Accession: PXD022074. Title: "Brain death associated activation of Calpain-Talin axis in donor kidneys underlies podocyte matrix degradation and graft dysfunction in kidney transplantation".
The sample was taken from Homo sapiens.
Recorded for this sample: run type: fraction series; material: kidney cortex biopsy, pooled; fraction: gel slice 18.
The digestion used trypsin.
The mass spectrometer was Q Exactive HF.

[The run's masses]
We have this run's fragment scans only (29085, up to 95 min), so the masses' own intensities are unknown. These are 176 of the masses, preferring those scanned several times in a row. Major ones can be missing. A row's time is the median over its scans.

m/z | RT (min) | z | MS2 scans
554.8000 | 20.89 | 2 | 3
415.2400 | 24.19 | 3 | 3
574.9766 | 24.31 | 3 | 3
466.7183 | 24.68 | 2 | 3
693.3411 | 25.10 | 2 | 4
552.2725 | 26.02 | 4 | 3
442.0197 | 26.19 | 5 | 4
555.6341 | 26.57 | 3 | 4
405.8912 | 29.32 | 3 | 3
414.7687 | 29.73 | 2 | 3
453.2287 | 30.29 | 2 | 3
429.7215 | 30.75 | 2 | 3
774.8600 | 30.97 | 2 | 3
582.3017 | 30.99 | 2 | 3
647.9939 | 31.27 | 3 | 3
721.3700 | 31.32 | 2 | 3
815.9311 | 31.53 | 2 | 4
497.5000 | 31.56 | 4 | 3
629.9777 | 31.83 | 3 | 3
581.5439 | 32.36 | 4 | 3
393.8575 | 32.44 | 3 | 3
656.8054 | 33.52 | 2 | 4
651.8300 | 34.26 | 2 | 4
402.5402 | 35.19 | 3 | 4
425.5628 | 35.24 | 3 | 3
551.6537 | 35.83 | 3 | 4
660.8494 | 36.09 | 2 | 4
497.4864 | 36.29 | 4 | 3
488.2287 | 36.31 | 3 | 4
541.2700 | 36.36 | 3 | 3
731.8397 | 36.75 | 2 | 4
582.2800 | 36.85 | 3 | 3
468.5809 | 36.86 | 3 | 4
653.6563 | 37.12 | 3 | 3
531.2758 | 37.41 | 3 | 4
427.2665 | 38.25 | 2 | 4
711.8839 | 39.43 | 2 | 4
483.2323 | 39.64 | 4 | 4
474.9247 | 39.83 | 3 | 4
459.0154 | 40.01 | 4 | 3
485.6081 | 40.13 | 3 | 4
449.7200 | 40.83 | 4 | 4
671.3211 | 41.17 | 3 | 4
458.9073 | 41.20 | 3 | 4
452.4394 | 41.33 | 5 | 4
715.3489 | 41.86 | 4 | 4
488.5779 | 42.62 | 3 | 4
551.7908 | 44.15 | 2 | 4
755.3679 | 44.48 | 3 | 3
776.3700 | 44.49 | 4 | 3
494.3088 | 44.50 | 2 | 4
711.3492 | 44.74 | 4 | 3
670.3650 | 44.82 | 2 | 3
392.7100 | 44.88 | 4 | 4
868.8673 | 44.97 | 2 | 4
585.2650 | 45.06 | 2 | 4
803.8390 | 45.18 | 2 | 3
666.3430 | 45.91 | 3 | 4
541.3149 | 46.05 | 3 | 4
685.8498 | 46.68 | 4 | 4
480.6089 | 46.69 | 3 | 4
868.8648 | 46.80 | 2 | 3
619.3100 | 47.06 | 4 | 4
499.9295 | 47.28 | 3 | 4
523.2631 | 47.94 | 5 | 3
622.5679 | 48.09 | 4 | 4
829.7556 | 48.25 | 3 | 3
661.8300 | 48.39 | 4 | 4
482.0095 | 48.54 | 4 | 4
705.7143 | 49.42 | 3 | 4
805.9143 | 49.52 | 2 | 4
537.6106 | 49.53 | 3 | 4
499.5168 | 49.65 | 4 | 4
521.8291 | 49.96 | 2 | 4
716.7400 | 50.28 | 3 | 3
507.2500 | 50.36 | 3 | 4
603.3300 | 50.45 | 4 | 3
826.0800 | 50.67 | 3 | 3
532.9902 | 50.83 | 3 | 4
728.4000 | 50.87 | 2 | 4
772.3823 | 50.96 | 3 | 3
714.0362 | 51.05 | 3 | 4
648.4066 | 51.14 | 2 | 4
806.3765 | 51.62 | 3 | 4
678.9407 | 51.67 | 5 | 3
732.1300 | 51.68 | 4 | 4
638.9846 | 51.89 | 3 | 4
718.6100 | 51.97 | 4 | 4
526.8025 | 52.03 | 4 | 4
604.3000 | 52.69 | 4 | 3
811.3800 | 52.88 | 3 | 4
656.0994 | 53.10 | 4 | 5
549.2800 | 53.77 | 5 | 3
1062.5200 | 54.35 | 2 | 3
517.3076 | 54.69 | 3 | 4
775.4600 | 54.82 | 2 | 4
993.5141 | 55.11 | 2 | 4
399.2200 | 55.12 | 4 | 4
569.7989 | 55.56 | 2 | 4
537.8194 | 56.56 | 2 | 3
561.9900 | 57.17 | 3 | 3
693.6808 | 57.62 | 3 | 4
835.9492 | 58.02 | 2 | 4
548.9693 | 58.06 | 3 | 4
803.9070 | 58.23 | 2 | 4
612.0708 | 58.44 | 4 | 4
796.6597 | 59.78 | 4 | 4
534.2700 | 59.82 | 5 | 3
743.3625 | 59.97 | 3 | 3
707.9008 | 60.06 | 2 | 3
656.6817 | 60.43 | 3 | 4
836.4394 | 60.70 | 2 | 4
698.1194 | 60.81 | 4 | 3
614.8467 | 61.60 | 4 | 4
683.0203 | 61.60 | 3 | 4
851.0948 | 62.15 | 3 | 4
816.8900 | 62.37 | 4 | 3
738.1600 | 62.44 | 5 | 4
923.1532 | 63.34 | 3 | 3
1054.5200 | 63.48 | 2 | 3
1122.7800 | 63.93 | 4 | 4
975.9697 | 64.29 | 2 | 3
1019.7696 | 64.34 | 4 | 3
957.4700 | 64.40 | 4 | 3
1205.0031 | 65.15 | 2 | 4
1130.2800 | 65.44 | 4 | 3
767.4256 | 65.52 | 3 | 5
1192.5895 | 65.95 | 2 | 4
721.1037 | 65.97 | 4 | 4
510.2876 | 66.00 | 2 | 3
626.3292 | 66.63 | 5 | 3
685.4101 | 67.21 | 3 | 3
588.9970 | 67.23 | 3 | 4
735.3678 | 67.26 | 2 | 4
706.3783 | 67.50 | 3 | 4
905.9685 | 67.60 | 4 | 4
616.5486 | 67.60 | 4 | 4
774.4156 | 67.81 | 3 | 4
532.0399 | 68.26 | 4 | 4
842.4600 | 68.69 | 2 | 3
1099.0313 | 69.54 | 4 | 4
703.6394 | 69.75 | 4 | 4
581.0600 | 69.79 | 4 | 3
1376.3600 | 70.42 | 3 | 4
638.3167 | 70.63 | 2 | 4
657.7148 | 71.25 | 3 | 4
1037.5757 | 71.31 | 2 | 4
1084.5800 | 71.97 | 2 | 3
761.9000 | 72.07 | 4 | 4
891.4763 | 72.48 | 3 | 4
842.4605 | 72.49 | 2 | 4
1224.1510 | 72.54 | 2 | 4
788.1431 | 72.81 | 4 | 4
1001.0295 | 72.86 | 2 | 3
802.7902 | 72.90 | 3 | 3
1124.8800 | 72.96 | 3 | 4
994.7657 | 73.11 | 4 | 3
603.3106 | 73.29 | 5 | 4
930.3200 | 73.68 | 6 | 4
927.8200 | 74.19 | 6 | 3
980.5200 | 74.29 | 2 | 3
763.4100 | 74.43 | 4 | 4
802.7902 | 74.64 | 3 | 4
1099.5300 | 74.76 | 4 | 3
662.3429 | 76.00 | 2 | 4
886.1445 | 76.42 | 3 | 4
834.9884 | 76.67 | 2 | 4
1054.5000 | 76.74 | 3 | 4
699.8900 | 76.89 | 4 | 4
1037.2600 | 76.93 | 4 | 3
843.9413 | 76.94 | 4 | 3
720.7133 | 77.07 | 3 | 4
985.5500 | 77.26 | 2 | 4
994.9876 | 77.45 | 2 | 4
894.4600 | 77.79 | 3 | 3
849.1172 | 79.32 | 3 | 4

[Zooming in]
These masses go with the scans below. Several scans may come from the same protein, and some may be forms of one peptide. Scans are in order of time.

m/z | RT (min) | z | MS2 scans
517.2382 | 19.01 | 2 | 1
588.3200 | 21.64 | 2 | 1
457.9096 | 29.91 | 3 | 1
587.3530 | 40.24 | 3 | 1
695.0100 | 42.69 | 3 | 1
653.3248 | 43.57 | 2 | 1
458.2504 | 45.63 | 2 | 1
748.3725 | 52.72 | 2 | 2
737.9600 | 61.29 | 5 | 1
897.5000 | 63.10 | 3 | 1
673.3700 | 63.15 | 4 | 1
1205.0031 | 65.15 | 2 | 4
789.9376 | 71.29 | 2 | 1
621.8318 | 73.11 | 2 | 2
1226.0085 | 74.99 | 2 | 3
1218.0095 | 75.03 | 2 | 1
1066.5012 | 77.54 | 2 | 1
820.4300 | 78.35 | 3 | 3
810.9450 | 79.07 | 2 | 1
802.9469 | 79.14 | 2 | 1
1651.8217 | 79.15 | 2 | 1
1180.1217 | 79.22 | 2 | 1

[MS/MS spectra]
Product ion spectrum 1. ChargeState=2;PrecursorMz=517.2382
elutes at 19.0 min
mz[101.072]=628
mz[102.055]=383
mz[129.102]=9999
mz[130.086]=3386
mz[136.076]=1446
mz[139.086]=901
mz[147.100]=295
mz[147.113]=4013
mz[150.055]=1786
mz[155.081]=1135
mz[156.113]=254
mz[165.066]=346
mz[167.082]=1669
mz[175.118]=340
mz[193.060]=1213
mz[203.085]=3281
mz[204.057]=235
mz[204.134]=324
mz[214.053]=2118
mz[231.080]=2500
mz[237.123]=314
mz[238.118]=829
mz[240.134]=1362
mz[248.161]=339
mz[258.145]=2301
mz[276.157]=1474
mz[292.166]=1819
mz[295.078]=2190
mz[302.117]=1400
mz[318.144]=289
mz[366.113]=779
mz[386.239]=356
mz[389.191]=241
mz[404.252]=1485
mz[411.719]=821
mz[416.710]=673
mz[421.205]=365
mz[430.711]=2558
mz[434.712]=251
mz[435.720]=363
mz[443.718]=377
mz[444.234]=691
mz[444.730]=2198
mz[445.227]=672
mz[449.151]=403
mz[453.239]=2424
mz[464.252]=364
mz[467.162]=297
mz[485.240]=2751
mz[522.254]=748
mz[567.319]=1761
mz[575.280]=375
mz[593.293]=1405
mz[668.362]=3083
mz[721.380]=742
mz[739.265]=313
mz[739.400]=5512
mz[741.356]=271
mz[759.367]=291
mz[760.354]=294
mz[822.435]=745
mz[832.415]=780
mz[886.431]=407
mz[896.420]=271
Possible peptides:
  M[+15.9949]M[+15.9949]ATYKEK | 99%
Peaks accounted for:
mz,ion
147.113,y1
276.157,y2
404.252,y3
567.319,y4
668.362,y5
739.400,y6
886.431,y7
443.718,y7(2+)
295.078,b2
366.113,b3
467.162,b4
129.102,y1-18
130.086,y1-17
258.145,y2-18
386.239,y3-18
721.380,y6-18
822.435,y7-64
411.719,y7-64(2+)
434.712,y7-18(2+)
231.080,b2-64
302.117,b3-64
449.151,b4-18
485.240,parent-64(2+)
464.252,internal ATYK
522.254,internal TYKE
102.055,imm E
136.076,imm Y

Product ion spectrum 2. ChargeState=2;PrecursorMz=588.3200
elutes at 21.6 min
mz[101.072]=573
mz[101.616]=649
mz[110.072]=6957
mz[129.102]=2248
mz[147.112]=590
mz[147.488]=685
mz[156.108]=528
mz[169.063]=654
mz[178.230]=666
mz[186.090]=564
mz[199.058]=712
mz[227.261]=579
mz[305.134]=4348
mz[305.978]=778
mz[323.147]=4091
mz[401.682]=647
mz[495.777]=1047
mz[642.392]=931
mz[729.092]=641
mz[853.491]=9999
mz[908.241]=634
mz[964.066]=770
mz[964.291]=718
Possible peptides:
  GQHPNPLREK | 90%
Peaks accounted for:
mz,ion
147.112,y1
642.392,y5
853.491,y7
495.777,y8(2+)
186.090,b2
323.147,b3
129.102,y1-18
169.063,b2-17
305.134,b3-18
101.072,imm Q
110.072,imm H

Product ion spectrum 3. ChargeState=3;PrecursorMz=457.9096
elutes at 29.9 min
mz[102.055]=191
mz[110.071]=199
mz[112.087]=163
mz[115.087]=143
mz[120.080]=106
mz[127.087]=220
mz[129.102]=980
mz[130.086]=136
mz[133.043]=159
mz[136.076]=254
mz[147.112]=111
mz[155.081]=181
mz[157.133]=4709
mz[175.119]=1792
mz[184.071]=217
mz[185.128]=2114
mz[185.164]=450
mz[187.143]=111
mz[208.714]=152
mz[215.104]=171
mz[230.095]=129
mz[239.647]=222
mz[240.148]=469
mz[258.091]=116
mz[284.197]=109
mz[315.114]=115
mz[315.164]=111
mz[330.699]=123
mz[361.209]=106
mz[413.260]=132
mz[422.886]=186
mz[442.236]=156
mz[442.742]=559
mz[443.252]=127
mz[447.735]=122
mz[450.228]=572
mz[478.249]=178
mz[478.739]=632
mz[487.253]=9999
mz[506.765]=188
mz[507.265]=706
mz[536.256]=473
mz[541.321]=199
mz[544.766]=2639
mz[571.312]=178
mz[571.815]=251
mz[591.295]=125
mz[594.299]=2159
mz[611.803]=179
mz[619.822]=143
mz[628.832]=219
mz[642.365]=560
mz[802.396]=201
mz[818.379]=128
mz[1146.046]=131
Possible peptides:
  ALVDGPC[+57.0215]TQVRR | 90%
Peaks accounted for:
mz,ion
175.119,y1
487.253,y8(2+)
544.766,y9(2+)
594.299,y10(2+)
185.128,b2
284.197,b3
413.260,y3-17
541.321,y4-17
642.365,y5-17
802.396,y6-17
450.228,y7-17(2+)
478.249,y8-18(2+)
478.739,y8-17(2+)
536.256,y9-17(2+)
157.133,a2
127.087,internal GP-28
155.081,internal GP
215.104,internal VD
230.095,internal PC[+57.0215]-28
258.091,internal PC[+57.0215]
315.114,internal GPC[+57.0215]
112.087,imm R-17
133.043,imm C(cam)

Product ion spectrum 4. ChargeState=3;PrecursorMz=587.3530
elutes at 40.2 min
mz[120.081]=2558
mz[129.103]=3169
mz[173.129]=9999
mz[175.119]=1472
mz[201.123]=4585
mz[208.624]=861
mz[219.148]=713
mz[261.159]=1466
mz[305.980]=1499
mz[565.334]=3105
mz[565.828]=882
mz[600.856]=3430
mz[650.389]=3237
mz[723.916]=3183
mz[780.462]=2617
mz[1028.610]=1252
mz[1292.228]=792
Possible peptides:
  TVIFVATGEGKAAVLKR | 90%
Peaks accounted for:
mz,ion
175.119,y1
1028.610,y10
565.334,y11(2+)
600.856,y12(2+)
650.389,y13(2+)
723.916,y14(2+)
780.462,y15(2+)
201.123,b2
173.129,a2
261.159,internal IF
120.081,imm F

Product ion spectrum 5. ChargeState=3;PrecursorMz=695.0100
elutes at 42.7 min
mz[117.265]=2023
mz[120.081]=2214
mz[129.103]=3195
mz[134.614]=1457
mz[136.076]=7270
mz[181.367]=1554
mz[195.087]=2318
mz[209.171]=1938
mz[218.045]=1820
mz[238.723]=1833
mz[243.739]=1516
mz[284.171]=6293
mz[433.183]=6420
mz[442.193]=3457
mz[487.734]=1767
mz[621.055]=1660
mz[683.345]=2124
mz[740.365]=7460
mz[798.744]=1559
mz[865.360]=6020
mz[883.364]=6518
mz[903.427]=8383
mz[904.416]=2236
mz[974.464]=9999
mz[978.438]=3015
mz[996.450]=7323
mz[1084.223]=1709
Possible peptides:
  GHVEC[+57.0215]VNSLIAYGGNIDHK | 90%
Peaks accounted for:
mz,ion
284.171,y2
683.345,y6
740.365,y7
903.427,y8
974.464,y9
487.734,y9(2+)
195.087,b2
883.364,b8
442.193,b8(2+)
996.450,b9
129.103,y1-18
865.360,b8-18
433.183,b8-18(2+)
978.438,b9-18
136.076,imm Y

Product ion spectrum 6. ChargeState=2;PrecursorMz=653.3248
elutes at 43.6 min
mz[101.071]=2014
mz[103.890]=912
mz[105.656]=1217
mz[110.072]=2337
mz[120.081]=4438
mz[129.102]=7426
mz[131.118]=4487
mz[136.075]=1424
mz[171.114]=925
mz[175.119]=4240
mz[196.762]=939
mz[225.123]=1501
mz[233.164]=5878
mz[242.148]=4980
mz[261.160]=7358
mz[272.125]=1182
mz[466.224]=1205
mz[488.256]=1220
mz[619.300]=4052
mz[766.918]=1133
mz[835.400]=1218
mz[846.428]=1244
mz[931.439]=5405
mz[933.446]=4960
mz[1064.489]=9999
Possible peptides:
  IQMSNLMNQAR | 99%
Peaks accounted for:
mz,ion
175.119,y1
488.256,y4
619.300,y5
846.428,y7
933.446,y8
1064.489,y9
242.148,b2
225.123,b2-17
101.071,imm Q

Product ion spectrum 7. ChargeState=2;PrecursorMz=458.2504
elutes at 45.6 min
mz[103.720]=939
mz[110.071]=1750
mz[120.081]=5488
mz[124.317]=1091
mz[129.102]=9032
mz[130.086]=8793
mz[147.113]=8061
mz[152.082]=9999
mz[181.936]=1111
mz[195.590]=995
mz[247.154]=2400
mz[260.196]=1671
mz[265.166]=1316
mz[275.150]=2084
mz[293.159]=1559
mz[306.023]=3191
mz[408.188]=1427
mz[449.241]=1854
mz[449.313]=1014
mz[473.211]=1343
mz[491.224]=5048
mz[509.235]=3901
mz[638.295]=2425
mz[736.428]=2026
Possible peptides:
  [+42.0106]-HLDTFLK | 90%
Peaks accounted for:
mz,ion
147.113,y1
260.196,y2
736.428,y6
293.159,b2
408.188,b3
509.235,b4
129.102,y1-18
130.086,y1-17
275.150,b2-18
491.224,b4-18
638.295,b5-18
152.082,a1
265.166,a2
449.241,parent-18(2+)
110.071,imm H
120.081,imm F

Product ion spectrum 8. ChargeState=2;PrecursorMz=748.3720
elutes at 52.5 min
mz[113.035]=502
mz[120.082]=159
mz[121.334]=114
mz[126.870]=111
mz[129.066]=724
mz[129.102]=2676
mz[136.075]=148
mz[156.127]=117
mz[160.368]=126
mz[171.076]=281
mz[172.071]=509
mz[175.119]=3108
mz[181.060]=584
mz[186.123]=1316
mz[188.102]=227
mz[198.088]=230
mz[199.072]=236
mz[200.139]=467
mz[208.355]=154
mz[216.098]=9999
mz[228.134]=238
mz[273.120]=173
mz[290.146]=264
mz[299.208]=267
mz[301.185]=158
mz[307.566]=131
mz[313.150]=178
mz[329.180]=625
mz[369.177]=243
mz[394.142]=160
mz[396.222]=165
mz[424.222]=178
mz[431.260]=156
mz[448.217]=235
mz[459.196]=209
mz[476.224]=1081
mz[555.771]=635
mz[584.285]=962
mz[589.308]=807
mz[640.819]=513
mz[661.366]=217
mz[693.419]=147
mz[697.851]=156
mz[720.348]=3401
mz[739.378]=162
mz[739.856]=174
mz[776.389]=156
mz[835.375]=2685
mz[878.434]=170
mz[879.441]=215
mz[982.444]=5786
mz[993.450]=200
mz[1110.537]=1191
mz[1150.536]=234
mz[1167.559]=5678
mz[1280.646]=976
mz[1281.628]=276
Possible peptides:
  TNIGKFDMIWDR | 99%
Peaks accounted for:
mz,ion
175.119,y1
290.146,y2
476.224,y3
589.308,y4
720.348,y5
835.375,y6
982.444,y7
1110.537,y8
555.771,y8(2+)
1167.559,y9
584.285,y9(2+)
1280.646,y10
640.819,y10(2+)
697.851,y11(2+)
216.098,b2
329.180,b3
661.366,b6
776.389,b7
273.120,y2-17
459.196,y3-17
1150.536,y9-17
198.088,b2-18
199.072,b2-17
369.177,b4-17
188.102,a2
301.185,a3
739.856,parent-17(2+)
186.123,internal GK
200.139,internal NI-28
228.134,internal NI
299.208,internal IGK
394.142,internal FDM
448.217,internal GKFD
120.082,imm F

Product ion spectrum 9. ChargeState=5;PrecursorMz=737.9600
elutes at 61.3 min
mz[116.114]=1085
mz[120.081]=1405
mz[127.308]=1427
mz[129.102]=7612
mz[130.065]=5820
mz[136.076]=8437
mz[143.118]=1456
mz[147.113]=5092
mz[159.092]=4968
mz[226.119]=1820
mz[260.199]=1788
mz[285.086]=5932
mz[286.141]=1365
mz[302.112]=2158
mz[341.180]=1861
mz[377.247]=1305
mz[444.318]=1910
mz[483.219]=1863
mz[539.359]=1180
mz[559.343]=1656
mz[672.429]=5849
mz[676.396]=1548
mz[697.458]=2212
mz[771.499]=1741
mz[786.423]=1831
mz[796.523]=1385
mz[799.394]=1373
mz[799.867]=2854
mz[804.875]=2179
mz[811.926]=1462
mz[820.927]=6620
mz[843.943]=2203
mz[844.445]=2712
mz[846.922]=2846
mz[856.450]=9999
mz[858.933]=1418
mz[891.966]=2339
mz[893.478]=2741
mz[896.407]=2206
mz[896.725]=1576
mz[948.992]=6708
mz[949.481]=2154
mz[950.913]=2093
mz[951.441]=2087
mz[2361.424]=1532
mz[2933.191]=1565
Possible peptides:
  WDPDKAGDKPHMQ[+0.9840]TYEVDLNKC[+57.0215]GPMVLDALIK | 60%
  WDPDKAGDKPHMQTYEVDLNKC[+57.0215]GPMVLDALIK via the M+1 peak | 15%
  none of these | 25%
The 1 Da shift has two readings: isotope or deamidation.
Peaks accounted for (first sequence):
mz,ion
147.113,y1
260.199,y2
444.318,y4
559.343,y5
672.429,y6
771.499,y7
786.423,y14(2+)
843.943,y15(2+)
893.478,y16(2+)
302.112,b2
804.875,b14(2+)
950.913,b16(2+)
896.407,b23(3+)
129.102,y1-18
377.247,y7-18(2+)
948.992,y17-18(2+)
949.481,y17-17(2+)
341.180,internal PDK
136.076,imm Y
159.092,imm W
844.445,y15(2+)+i

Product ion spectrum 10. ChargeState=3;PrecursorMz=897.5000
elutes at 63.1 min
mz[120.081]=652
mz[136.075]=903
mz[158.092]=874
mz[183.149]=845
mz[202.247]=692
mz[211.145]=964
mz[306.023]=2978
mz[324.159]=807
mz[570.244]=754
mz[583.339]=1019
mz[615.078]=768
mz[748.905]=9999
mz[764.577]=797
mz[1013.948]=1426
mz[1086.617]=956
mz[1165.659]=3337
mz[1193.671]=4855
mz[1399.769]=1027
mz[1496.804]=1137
Possible peptides:
  NAEGKRPVELVPPESPLAQLFLER via the M+1 peak | 60%
  none of these | 40%
Peaks accounted for:
mz,ion
1086.617,y9
1399.769,y12
1496.804,y13
748.905,y13(2+)
1193.671,b11
158.092,a2
1165.659,a11
183.149,internal PL-28
211.145,internal PL
120.081,imm F

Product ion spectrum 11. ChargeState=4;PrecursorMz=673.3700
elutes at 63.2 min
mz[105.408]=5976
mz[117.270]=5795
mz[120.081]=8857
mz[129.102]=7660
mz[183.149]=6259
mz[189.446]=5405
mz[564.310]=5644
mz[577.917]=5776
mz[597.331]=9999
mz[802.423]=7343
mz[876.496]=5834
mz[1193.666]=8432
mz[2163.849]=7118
Possible peptides:
  NAEGKRPVELVPPESPLAQLFLER via the M+1 peak | 60%
  none of these | 40%
Peaks accounted for:
mz,ion
564.310,y4
876.496,y7
1193.666,b11
597.331,b11(2+)
802.423,b15(2+)
120.081,imm F

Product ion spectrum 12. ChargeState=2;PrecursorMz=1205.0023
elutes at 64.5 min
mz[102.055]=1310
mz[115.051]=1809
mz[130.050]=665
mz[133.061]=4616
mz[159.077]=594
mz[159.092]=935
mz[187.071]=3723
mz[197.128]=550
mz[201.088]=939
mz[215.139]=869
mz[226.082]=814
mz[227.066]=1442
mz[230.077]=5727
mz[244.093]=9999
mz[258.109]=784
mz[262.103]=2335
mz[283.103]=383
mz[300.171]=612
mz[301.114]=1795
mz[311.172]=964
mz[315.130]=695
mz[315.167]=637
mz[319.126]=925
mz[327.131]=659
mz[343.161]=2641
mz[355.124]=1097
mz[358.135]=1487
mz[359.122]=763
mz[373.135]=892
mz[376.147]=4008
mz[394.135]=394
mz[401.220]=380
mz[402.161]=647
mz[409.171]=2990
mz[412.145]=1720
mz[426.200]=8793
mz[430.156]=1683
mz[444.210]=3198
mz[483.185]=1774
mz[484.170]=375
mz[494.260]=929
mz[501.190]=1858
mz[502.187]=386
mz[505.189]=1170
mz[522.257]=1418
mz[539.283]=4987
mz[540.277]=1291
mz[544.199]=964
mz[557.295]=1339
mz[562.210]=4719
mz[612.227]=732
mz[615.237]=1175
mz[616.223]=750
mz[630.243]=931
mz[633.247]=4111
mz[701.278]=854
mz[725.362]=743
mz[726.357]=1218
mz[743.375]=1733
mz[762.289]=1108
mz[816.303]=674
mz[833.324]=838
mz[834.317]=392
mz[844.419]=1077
Possible peptides:
  DNLTLWTSDTQGDEAEAGEGGEN | 99%
Peaks accounted for:
mz,ion
133.061,y1
262.103,y2
319.126,y3
376.147,y4
505.189,y5
562.210,y6
633.247,y7
762.289,y8
833.324,y9
230.077,b2
343.161,b3
444.210,b4
557.295,b5
743.375,b6
844.419,b7
115.051,y1-18
244.093,y2-18
301.114,y3-18
358.135,y4-18
359.122,y4-17
544.199,y6-18
615.237,y7-18
616.223,y7-17
816.303,y9-17
426.200,b4-18
539.283,b5-18
725.362,b6-18
315.167,a3
159.077,internal GE-28
187.071,internal GE
197.128,internal LT-18
201.088,internal EA
215.139,internal LT
258.109,internal EAG
300.171,internal LW
315.130,internal AGEG
373.135,internal GDEA
401.220,internal TLW
402.161,internal DTQG
430.156,internal QGDE
102.055,imm E
159.092,imm W

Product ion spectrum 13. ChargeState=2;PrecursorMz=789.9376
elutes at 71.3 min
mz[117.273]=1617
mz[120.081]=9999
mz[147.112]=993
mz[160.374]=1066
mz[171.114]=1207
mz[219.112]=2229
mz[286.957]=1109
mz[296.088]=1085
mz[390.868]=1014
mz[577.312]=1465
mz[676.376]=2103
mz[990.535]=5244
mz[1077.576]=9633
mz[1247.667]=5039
Possible peptides:
  FALGLSGGSLVSMLAR | 90%
Peaks accounted for:
mz,ion
577.312,y5
676.376,y6
990.535,y10
1077.576,y11
1247.667,y13
219.112,b2
171.114,internal LG
120.081,imm F

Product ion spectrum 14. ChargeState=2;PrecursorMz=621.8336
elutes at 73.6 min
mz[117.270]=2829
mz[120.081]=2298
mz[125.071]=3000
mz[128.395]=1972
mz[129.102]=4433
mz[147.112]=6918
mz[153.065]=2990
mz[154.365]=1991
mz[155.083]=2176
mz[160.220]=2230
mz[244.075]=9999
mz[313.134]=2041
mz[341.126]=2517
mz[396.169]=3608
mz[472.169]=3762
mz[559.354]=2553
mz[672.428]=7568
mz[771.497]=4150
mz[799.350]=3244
Possible peptides:
  [+26.0157]-C[+57.0215]GPMVLDALIK | 90%
Peaks accounted for:
mz,ion
147.112,y1
559.354,y5
672.428,y6
771.497,y7
244.075,b2
341.126,b3
472.169,b4
799.350,b7
129.102,y1-18
313.134,a3
155.083,internal GP

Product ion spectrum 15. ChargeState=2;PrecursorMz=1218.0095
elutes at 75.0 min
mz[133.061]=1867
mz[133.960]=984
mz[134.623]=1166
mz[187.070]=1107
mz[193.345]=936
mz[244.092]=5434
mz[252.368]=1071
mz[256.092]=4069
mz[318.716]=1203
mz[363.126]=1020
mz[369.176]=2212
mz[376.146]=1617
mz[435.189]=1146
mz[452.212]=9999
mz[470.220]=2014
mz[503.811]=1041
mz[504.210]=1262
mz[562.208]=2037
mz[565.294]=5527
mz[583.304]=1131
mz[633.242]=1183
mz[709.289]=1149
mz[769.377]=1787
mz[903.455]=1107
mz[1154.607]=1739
Possible peptides:
  [+26.0157]-DNLTLWTSDTQGDEAEAGEGGEN | 40%
  none of these | 60%
Peaks accounted for:
mz,ion
133.061,y1
376.146,y4
562.208,y6
633.242,y7
256.092,b2
369.176,b3
470.220,b4
583.304,b5
769.377,b6
244.092,y2-18
452.212,b4-18
565.294,b5-18
187.070,internal GE

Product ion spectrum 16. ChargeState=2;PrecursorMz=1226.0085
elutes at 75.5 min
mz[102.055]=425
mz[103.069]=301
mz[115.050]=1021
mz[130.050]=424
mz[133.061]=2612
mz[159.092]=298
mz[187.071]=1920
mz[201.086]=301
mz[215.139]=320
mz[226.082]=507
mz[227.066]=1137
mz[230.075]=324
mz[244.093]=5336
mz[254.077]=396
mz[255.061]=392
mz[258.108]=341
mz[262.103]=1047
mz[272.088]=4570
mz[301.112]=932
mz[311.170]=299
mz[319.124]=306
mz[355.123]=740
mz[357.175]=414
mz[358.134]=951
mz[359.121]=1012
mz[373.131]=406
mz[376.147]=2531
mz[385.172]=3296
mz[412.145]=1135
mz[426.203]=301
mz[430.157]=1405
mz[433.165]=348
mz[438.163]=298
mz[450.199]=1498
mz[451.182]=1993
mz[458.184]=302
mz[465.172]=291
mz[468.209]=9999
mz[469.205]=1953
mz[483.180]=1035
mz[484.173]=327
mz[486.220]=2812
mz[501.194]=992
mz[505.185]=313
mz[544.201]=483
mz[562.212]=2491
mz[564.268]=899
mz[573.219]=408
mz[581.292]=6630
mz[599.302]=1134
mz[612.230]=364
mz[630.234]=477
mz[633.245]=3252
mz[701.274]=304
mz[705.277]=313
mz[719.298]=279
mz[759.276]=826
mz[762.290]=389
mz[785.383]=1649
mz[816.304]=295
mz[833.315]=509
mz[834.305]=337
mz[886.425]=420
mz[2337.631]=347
Against scan 12, the neutral mass is about 42.01 Da heavier. Recurring here: scan 12's y1, y2, y3, y4, y5, y6, y7 and y8. Moved by the same mass: scan 12's b2 to 272.088, b3 to 385.172, b4 to 486.220, b5 to 599.302, b6 to 785.383.
Possible peptides:
  [+42.0106]-DNLTLWTSDTQGDEAEAGEGGEN | 90%
Peaks accounted for:
mz,ion
133.061,y1
262.103,y2
319.124,y3
376.147,y4
505.185,y5
562.212,y6
633.245,y7
762.290,y8
272.088,b2
385.172,b3
486.220,b4
599.302,b5
785.383,b6
886.425,b7
115.050,y1-18
301.112,y3-18
358.134,y4-18
359.121,y4-17
544.201,y6-18
816.304,y9-17
254.077,b2-18
255.061,b2-17
468.209,b4-18
581.292,b5-18
130.050,a1
244.093,a2
357.175,a3
187.071,internal GE
201.086,internal EA
215.139,internal LT
258.108,internal EAG
430.157,internal QGDE
102.055,imm E
159.092,imm W

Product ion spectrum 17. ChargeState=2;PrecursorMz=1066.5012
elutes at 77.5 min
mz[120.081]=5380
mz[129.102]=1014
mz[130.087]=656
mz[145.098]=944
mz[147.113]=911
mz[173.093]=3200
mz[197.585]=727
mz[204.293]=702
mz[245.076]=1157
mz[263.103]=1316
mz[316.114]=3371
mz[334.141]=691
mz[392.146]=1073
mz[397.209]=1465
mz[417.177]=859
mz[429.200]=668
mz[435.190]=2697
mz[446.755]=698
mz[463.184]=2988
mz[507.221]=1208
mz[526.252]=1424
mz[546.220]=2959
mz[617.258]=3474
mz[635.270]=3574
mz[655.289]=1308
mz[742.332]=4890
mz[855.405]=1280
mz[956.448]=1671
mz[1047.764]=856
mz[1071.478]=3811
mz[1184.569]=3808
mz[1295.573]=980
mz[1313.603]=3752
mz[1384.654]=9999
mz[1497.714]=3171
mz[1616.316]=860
Possible peptides:
  TAFDEAIAELDTLSEESYK | 99%
Peaks accounted for:
mz,ion
147.113,y1
397.209,y3
526.252,y4
655.289,y5
742.332,y6
855.405,y7
956.448,y8
1071.478,y9
1184.569,y10
1313.603,y11
1384.654,y12
1497.714,y13
173.093,b2
435.190,b4
635.270,b6
129.102,y1-18
130.087,y1-17
417.177,b4-18
546.220,b5-18
617.258,b6-18
145.098,a2
245.076,internal DE
263.103,internal FD
316.114,internal DEA
334.141,internal AFD
392.146,internal FDE
429.200,internal DEAI
463.184,internal AFDE
120.081,imm F

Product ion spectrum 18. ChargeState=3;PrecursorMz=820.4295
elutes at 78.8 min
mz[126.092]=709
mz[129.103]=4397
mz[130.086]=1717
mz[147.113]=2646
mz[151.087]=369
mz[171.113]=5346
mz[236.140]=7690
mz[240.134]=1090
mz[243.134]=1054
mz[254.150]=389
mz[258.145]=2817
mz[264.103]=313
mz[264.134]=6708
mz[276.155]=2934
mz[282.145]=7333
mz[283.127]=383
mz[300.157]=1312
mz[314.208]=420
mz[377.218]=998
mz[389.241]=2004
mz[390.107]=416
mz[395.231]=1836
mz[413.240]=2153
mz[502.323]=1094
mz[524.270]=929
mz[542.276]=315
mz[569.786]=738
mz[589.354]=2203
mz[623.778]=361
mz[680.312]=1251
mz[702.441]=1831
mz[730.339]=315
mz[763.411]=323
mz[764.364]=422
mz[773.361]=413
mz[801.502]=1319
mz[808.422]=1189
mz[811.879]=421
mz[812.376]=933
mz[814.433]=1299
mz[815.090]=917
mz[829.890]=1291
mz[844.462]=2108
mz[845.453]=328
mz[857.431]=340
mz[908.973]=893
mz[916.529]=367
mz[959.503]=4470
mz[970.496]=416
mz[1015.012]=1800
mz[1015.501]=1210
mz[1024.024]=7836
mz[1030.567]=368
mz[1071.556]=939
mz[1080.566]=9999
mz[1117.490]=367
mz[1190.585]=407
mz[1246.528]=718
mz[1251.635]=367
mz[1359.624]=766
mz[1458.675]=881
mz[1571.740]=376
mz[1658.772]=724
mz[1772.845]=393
Possible peptides:
  [+42.0106]-EKIETELRDIC[+57.0215]NDVLSLLEK | 85%
  none of these | 15%
Peaks accounted for:
mz,ion
147.113,y1
276.155,y2
389.241,y3
502.323,y4
589.354,y5
702.441,y6
801.502,y7
916.529,y8
1030.567,y9
844.462,y14(2+)
908.973,y15(2+)
959.503,y16(2+)
1024.024,y17(2+)
1080.566,y18(2+)
763.411,y19(3+)
300.157,b2
413.240,b3
542.276,b4
1658.772,b13
829.890,b13(2+)
129.103,y1-18
130.086,y1-17
258.145,y2-18
1015.012,y17-18(2+)
1015.501,y17-17(2+)
1071.556,y18-18(2+)
282.145,b2-18
283.127,b2-17
395.231,b3-18
524.270,b4-18
569.786,b9-18(2+)
814.433,parent-18(3+)
243.134,internal IE
314.208,internal LSL
390.107,internal C[+57.0215]ND

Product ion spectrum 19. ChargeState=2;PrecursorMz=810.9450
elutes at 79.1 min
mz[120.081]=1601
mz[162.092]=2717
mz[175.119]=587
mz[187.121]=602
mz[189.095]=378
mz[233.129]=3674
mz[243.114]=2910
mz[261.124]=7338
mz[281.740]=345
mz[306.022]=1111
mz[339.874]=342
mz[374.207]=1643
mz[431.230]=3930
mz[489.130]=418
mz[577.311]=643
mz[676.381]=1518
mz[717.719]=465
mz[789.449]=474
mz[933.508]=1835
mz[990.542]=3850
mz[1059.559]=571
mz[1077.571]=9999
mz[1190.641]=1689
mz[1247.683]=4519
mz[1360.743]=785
Against scan 13, the neutral mass is about 42.01 Da heavier. The peaks in common include that scan's y5, y6, y10, y11 and y13. Shifted by that mass: that scan's b2 to 261.124.
Possible peptides:
  [+42.0106]-FALGLSGGSLVSMLAR | 85%
  none of these | 15%
Peaks accounted for:
mz,ion
175.119,y1
577.311,y5
676.381,y6
933.508,y9
990.542,y10
1077.571,y11
1190.641,y12
1247.683,y13
1360.743,y14
261.124,b2
374.207,b3
431.230,b4
1059.559,y11-18
243.114,b2-18
162.092,a1
233.129,a2
120.081,imm F

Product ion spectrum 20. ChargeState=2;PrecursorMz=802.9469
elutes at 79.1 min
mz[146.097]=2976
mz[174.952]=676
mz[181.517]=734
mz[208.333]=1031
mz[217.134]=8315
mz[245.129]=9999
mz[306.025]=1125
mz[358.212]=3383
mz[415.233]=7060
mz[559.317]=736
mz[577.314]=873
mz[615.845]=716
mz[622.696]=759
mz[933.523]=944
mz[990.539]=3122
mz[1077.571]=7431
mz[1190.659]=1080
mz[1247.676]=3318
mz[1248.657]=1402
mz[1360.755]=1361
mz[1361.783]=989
Possible peptides:
  [+26.0157]-FALGLSGGSLVSMLAR | 40%
  none of these | 60%
Peaks accounted for:
mz,ion
577.314,y5
933.523,y9
990.539,y10
1077.571,y11
1190.659,y12
1247.676,y13
1360.755,y14
245.129,b2
358.212,b3
415.233,b4
146.097,a1
217.134,a2

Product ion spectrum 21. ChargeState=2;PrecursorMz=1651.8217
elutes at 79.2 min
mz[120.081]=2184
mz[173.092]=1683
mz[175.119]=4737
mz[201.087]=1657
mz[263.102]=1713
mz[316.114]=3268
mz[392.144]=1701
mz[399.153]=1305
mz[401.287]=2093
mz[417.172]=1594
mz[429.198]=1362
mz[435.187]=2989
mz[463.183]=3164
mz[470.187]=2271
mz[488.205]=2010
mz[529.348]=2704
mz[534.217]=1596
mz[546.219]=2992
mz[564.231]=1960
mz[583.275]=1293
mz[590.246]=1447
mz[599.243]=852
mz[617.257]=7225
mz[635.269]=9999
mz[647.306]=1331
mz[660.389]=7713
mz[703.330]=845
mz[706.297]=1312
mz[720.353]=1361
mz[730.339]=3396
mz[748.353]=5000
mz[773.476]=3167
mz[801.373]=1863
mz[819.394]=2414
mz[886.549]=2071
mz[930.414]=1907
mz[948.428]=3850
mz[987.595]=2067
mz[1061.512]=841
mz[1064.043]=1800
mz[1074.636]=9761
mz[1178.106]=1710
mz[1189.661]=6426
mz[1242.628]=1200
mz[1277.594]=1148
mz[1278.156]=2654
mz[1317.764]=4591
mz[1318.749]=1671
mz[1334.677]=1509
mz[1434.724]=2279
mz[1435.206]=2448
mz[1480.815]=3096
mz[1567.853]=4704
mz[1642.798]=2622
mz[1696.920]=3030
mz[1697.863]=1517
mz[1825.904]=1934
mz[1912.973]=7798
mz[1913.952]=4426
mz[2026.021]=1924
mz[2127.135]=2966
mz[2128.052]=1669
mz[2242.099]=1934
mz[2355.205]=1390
Against scan 17, this peptide measures about 1170.64 Da heavier. Shared peaks include scan 17's b2, b4 and b6. Moved by the same mass: that scan's y1 to 1317.764 (y11 here), y3 to 1567.853 (y13 here), y4 to 1696.920 (y14 here), y5 to 1825.904 (y15 here), y6 to 1912.973 (y16 here).
Possible peptides:
  TAFDEAIAELDTLSEESYKDSTLIMQLLR | 99%
Peaks accounted for:
mz,ion
175.119,y1
401.287,y3
529.348,y4
660.389,y5
773.476,y6
886.549,y7
987.595,y8
1074.636,y9
1189.661,y10
1317.764,y11
1480.815,y12
1567.853,y13
1696.920,y14
1825.904,y15
1912.973,y16
2026.021,y17
2127.135,y18
1064.043,y18(2+)
2242.099,y19
2355.205,y20
1178.106,y20(2+)
1242.628,y21(2+)
1278.156,y22(2+)
1334.677,y23(2+)
1434.724,y25(2+)
173.092,b2
435.187,b4
564.231,b5
635.269,b6
748.353,b7
819.394,b8
948.428,b9
1061.512,b10
1277.594,b12
417.172,b4-18
546.219,b5-18
617.257,b6-18
730.339,b7-18
801.373,b8-18
930.414,b9-18
720.353,a7
1642.798,parent-18(2+)
201.087,internal EA
263.102,internal FD
316.114,internal DEA
392.144,internal FDE
429.198,internal DEAI
463.183,internal AFDE
120.081,imm F

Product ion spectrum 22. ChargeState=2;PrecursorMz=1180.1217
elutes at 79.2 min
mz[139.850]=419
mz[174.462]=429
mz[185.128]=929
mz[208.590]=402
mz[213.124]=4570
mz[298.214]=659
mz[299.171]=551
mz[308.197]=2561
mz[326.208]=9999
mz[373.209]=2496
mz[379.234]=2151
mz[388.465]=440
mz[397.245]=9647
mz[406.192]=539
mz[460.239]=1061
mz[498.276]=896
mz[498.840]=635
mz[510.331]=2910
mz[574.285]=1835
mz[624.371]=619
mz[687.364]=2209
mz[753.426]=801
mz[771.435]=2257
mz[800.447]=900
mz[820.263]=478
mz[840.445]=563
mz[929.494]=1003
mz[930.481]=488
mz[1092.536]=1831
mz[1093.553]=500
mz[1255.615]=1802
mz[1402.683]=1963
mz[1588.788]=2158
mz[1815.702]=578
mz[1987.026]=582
Possible peptides:
  [+42.0106]-LGLALNFSVFYYEILNSPEK | 90%
Peaks accounted for:
mz,ion
373.209,y3
460.239,y4
574.285,y5
687.364,y6
800.447,y7
929.494,y8
1092.536,y9
1255.615,y10
1402.683,y11
1588.788,y13
213.124,b2
326.208,b3
397.245,b4
510.331,b5
624.371,b6
771.435,b7
1987.026,b17
1093.553,y19-18(2+)
308.197,b3-18
379.234,b4-18
753.426,b7-18
840.445,b8-18
185.128,a2
298.214,a3
299.171,internal ALN

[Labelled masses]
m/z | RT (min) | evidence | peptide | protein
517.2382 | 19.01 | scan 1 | M[+15.9949]M[+15.9949]ATYKEK | SDHB
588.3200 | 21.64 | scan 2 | GQHPNPLREK | PAFAH1B3
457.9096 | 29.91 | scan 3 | ALVDGPC[+57.0215]TQVRR | RPL14
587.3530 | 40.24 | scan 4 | TVIFVATGEGKAAVLKR | PGLS
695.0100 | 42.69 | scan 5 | GHVEC[+57.0215]VNSLIAYGGNIDHK | ASB9
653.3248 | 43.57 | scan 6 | IQMSNLMNQAR | ATP6V1E1
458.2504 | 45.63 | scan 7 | [+42.0106]-HLDTFLK | TPMT
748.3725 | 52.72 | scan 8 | TNIGKFDMIWDR | TPMT
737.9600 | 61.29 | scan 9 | WDPDKAGDKPHMQ[+0.9840]TYEVDLNKC[+57.0215]GPMVLDALIK (uncertain) | SDHB, if the peptide is right
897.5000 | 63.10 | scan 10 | NAEGKRPVELVPPESPLAQLFLER via the M+1 peak (uncertain) | ASB9, if the peptide is right
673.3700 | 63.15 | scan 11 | NAEGKRPVELVPPESPLAQLFLER via the M+1 peak (uncertain) | ASB9, if the peptide is right
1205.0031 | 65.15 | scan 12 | DNLTLWTSDTQGDEAEAGEGGEN | YWHAZ
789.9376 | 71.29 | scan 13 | FALGLSGGSLVSMLAR | PGLS
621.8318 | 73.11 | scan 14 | [+26.0157]-C[+57.0215]GPMVLDALIK | SDHB
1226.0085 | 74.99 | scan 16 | [+42.0106]-DNLTLWTSDTQGDEAEAGEGGEN | YWHAZ
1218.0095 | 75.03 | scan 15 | [+26.0157]-DNLTLWTSDTQGDEAEAGEGGEN (only a guess) | YWHAZ, if the peptide is right
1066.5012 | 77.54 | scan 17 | TAFDEAIAELDTLSEESYK | YWHAZ
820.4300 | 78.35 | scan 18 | [+42.0106]-EKIETELRDIC[+57.0215]NDVLSLLEK | YWHAZ
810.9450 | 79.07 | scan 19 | [+42.0106]-FALGLSGGSLVSMLAR | PGLS
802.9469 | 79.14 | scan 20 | [+26.0157]-FALGLSGGSLVSMLAR (only a guess) | PGLS, if the peptide is right
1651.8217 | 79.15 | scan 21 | TAFDEAIAELDTLSEESYKDSTLIMQLLR | YWHAZ
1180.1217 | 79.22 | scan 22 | [+42.0106]-LGLALNFSVFYYEILNSPEK | YWHAZ (or a close relative)

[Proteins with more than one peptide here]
- Scans 1 and 14: 2 peptides of Succinate dehydrogenase [ubiquinone] iron-sulfur subunit, mitochondrial (SDHB, P21912). These scans cover residues 68-78 and 269-276 of its 280 residues. Scan 9 may belong here too.
- Scans 4, 13 and 19: 2 peptides of 6-phosphogluconolactonase (PGLS, O95336). These scans cover residues 41-56 and 198-214 of its 258 residues. Scan 20 may belong here too.
- Scans 7 and 8: 2 peptides of Thiopurine S-methyltransferase (TPMT, P51580). These scans cover residues 52-58 and 141-152 of its 245 residues.
- Scans 12, 16, 17, 18, 21 and 22: 5 peptides of 14-3-3 protein zeta/delta (YWHAZ, P63104). These scans cover residues 84-103, 168-187 and 194-245 of its 245 residues. 1 of the peptides could also come from a close relative. Scan 15 may belong here too.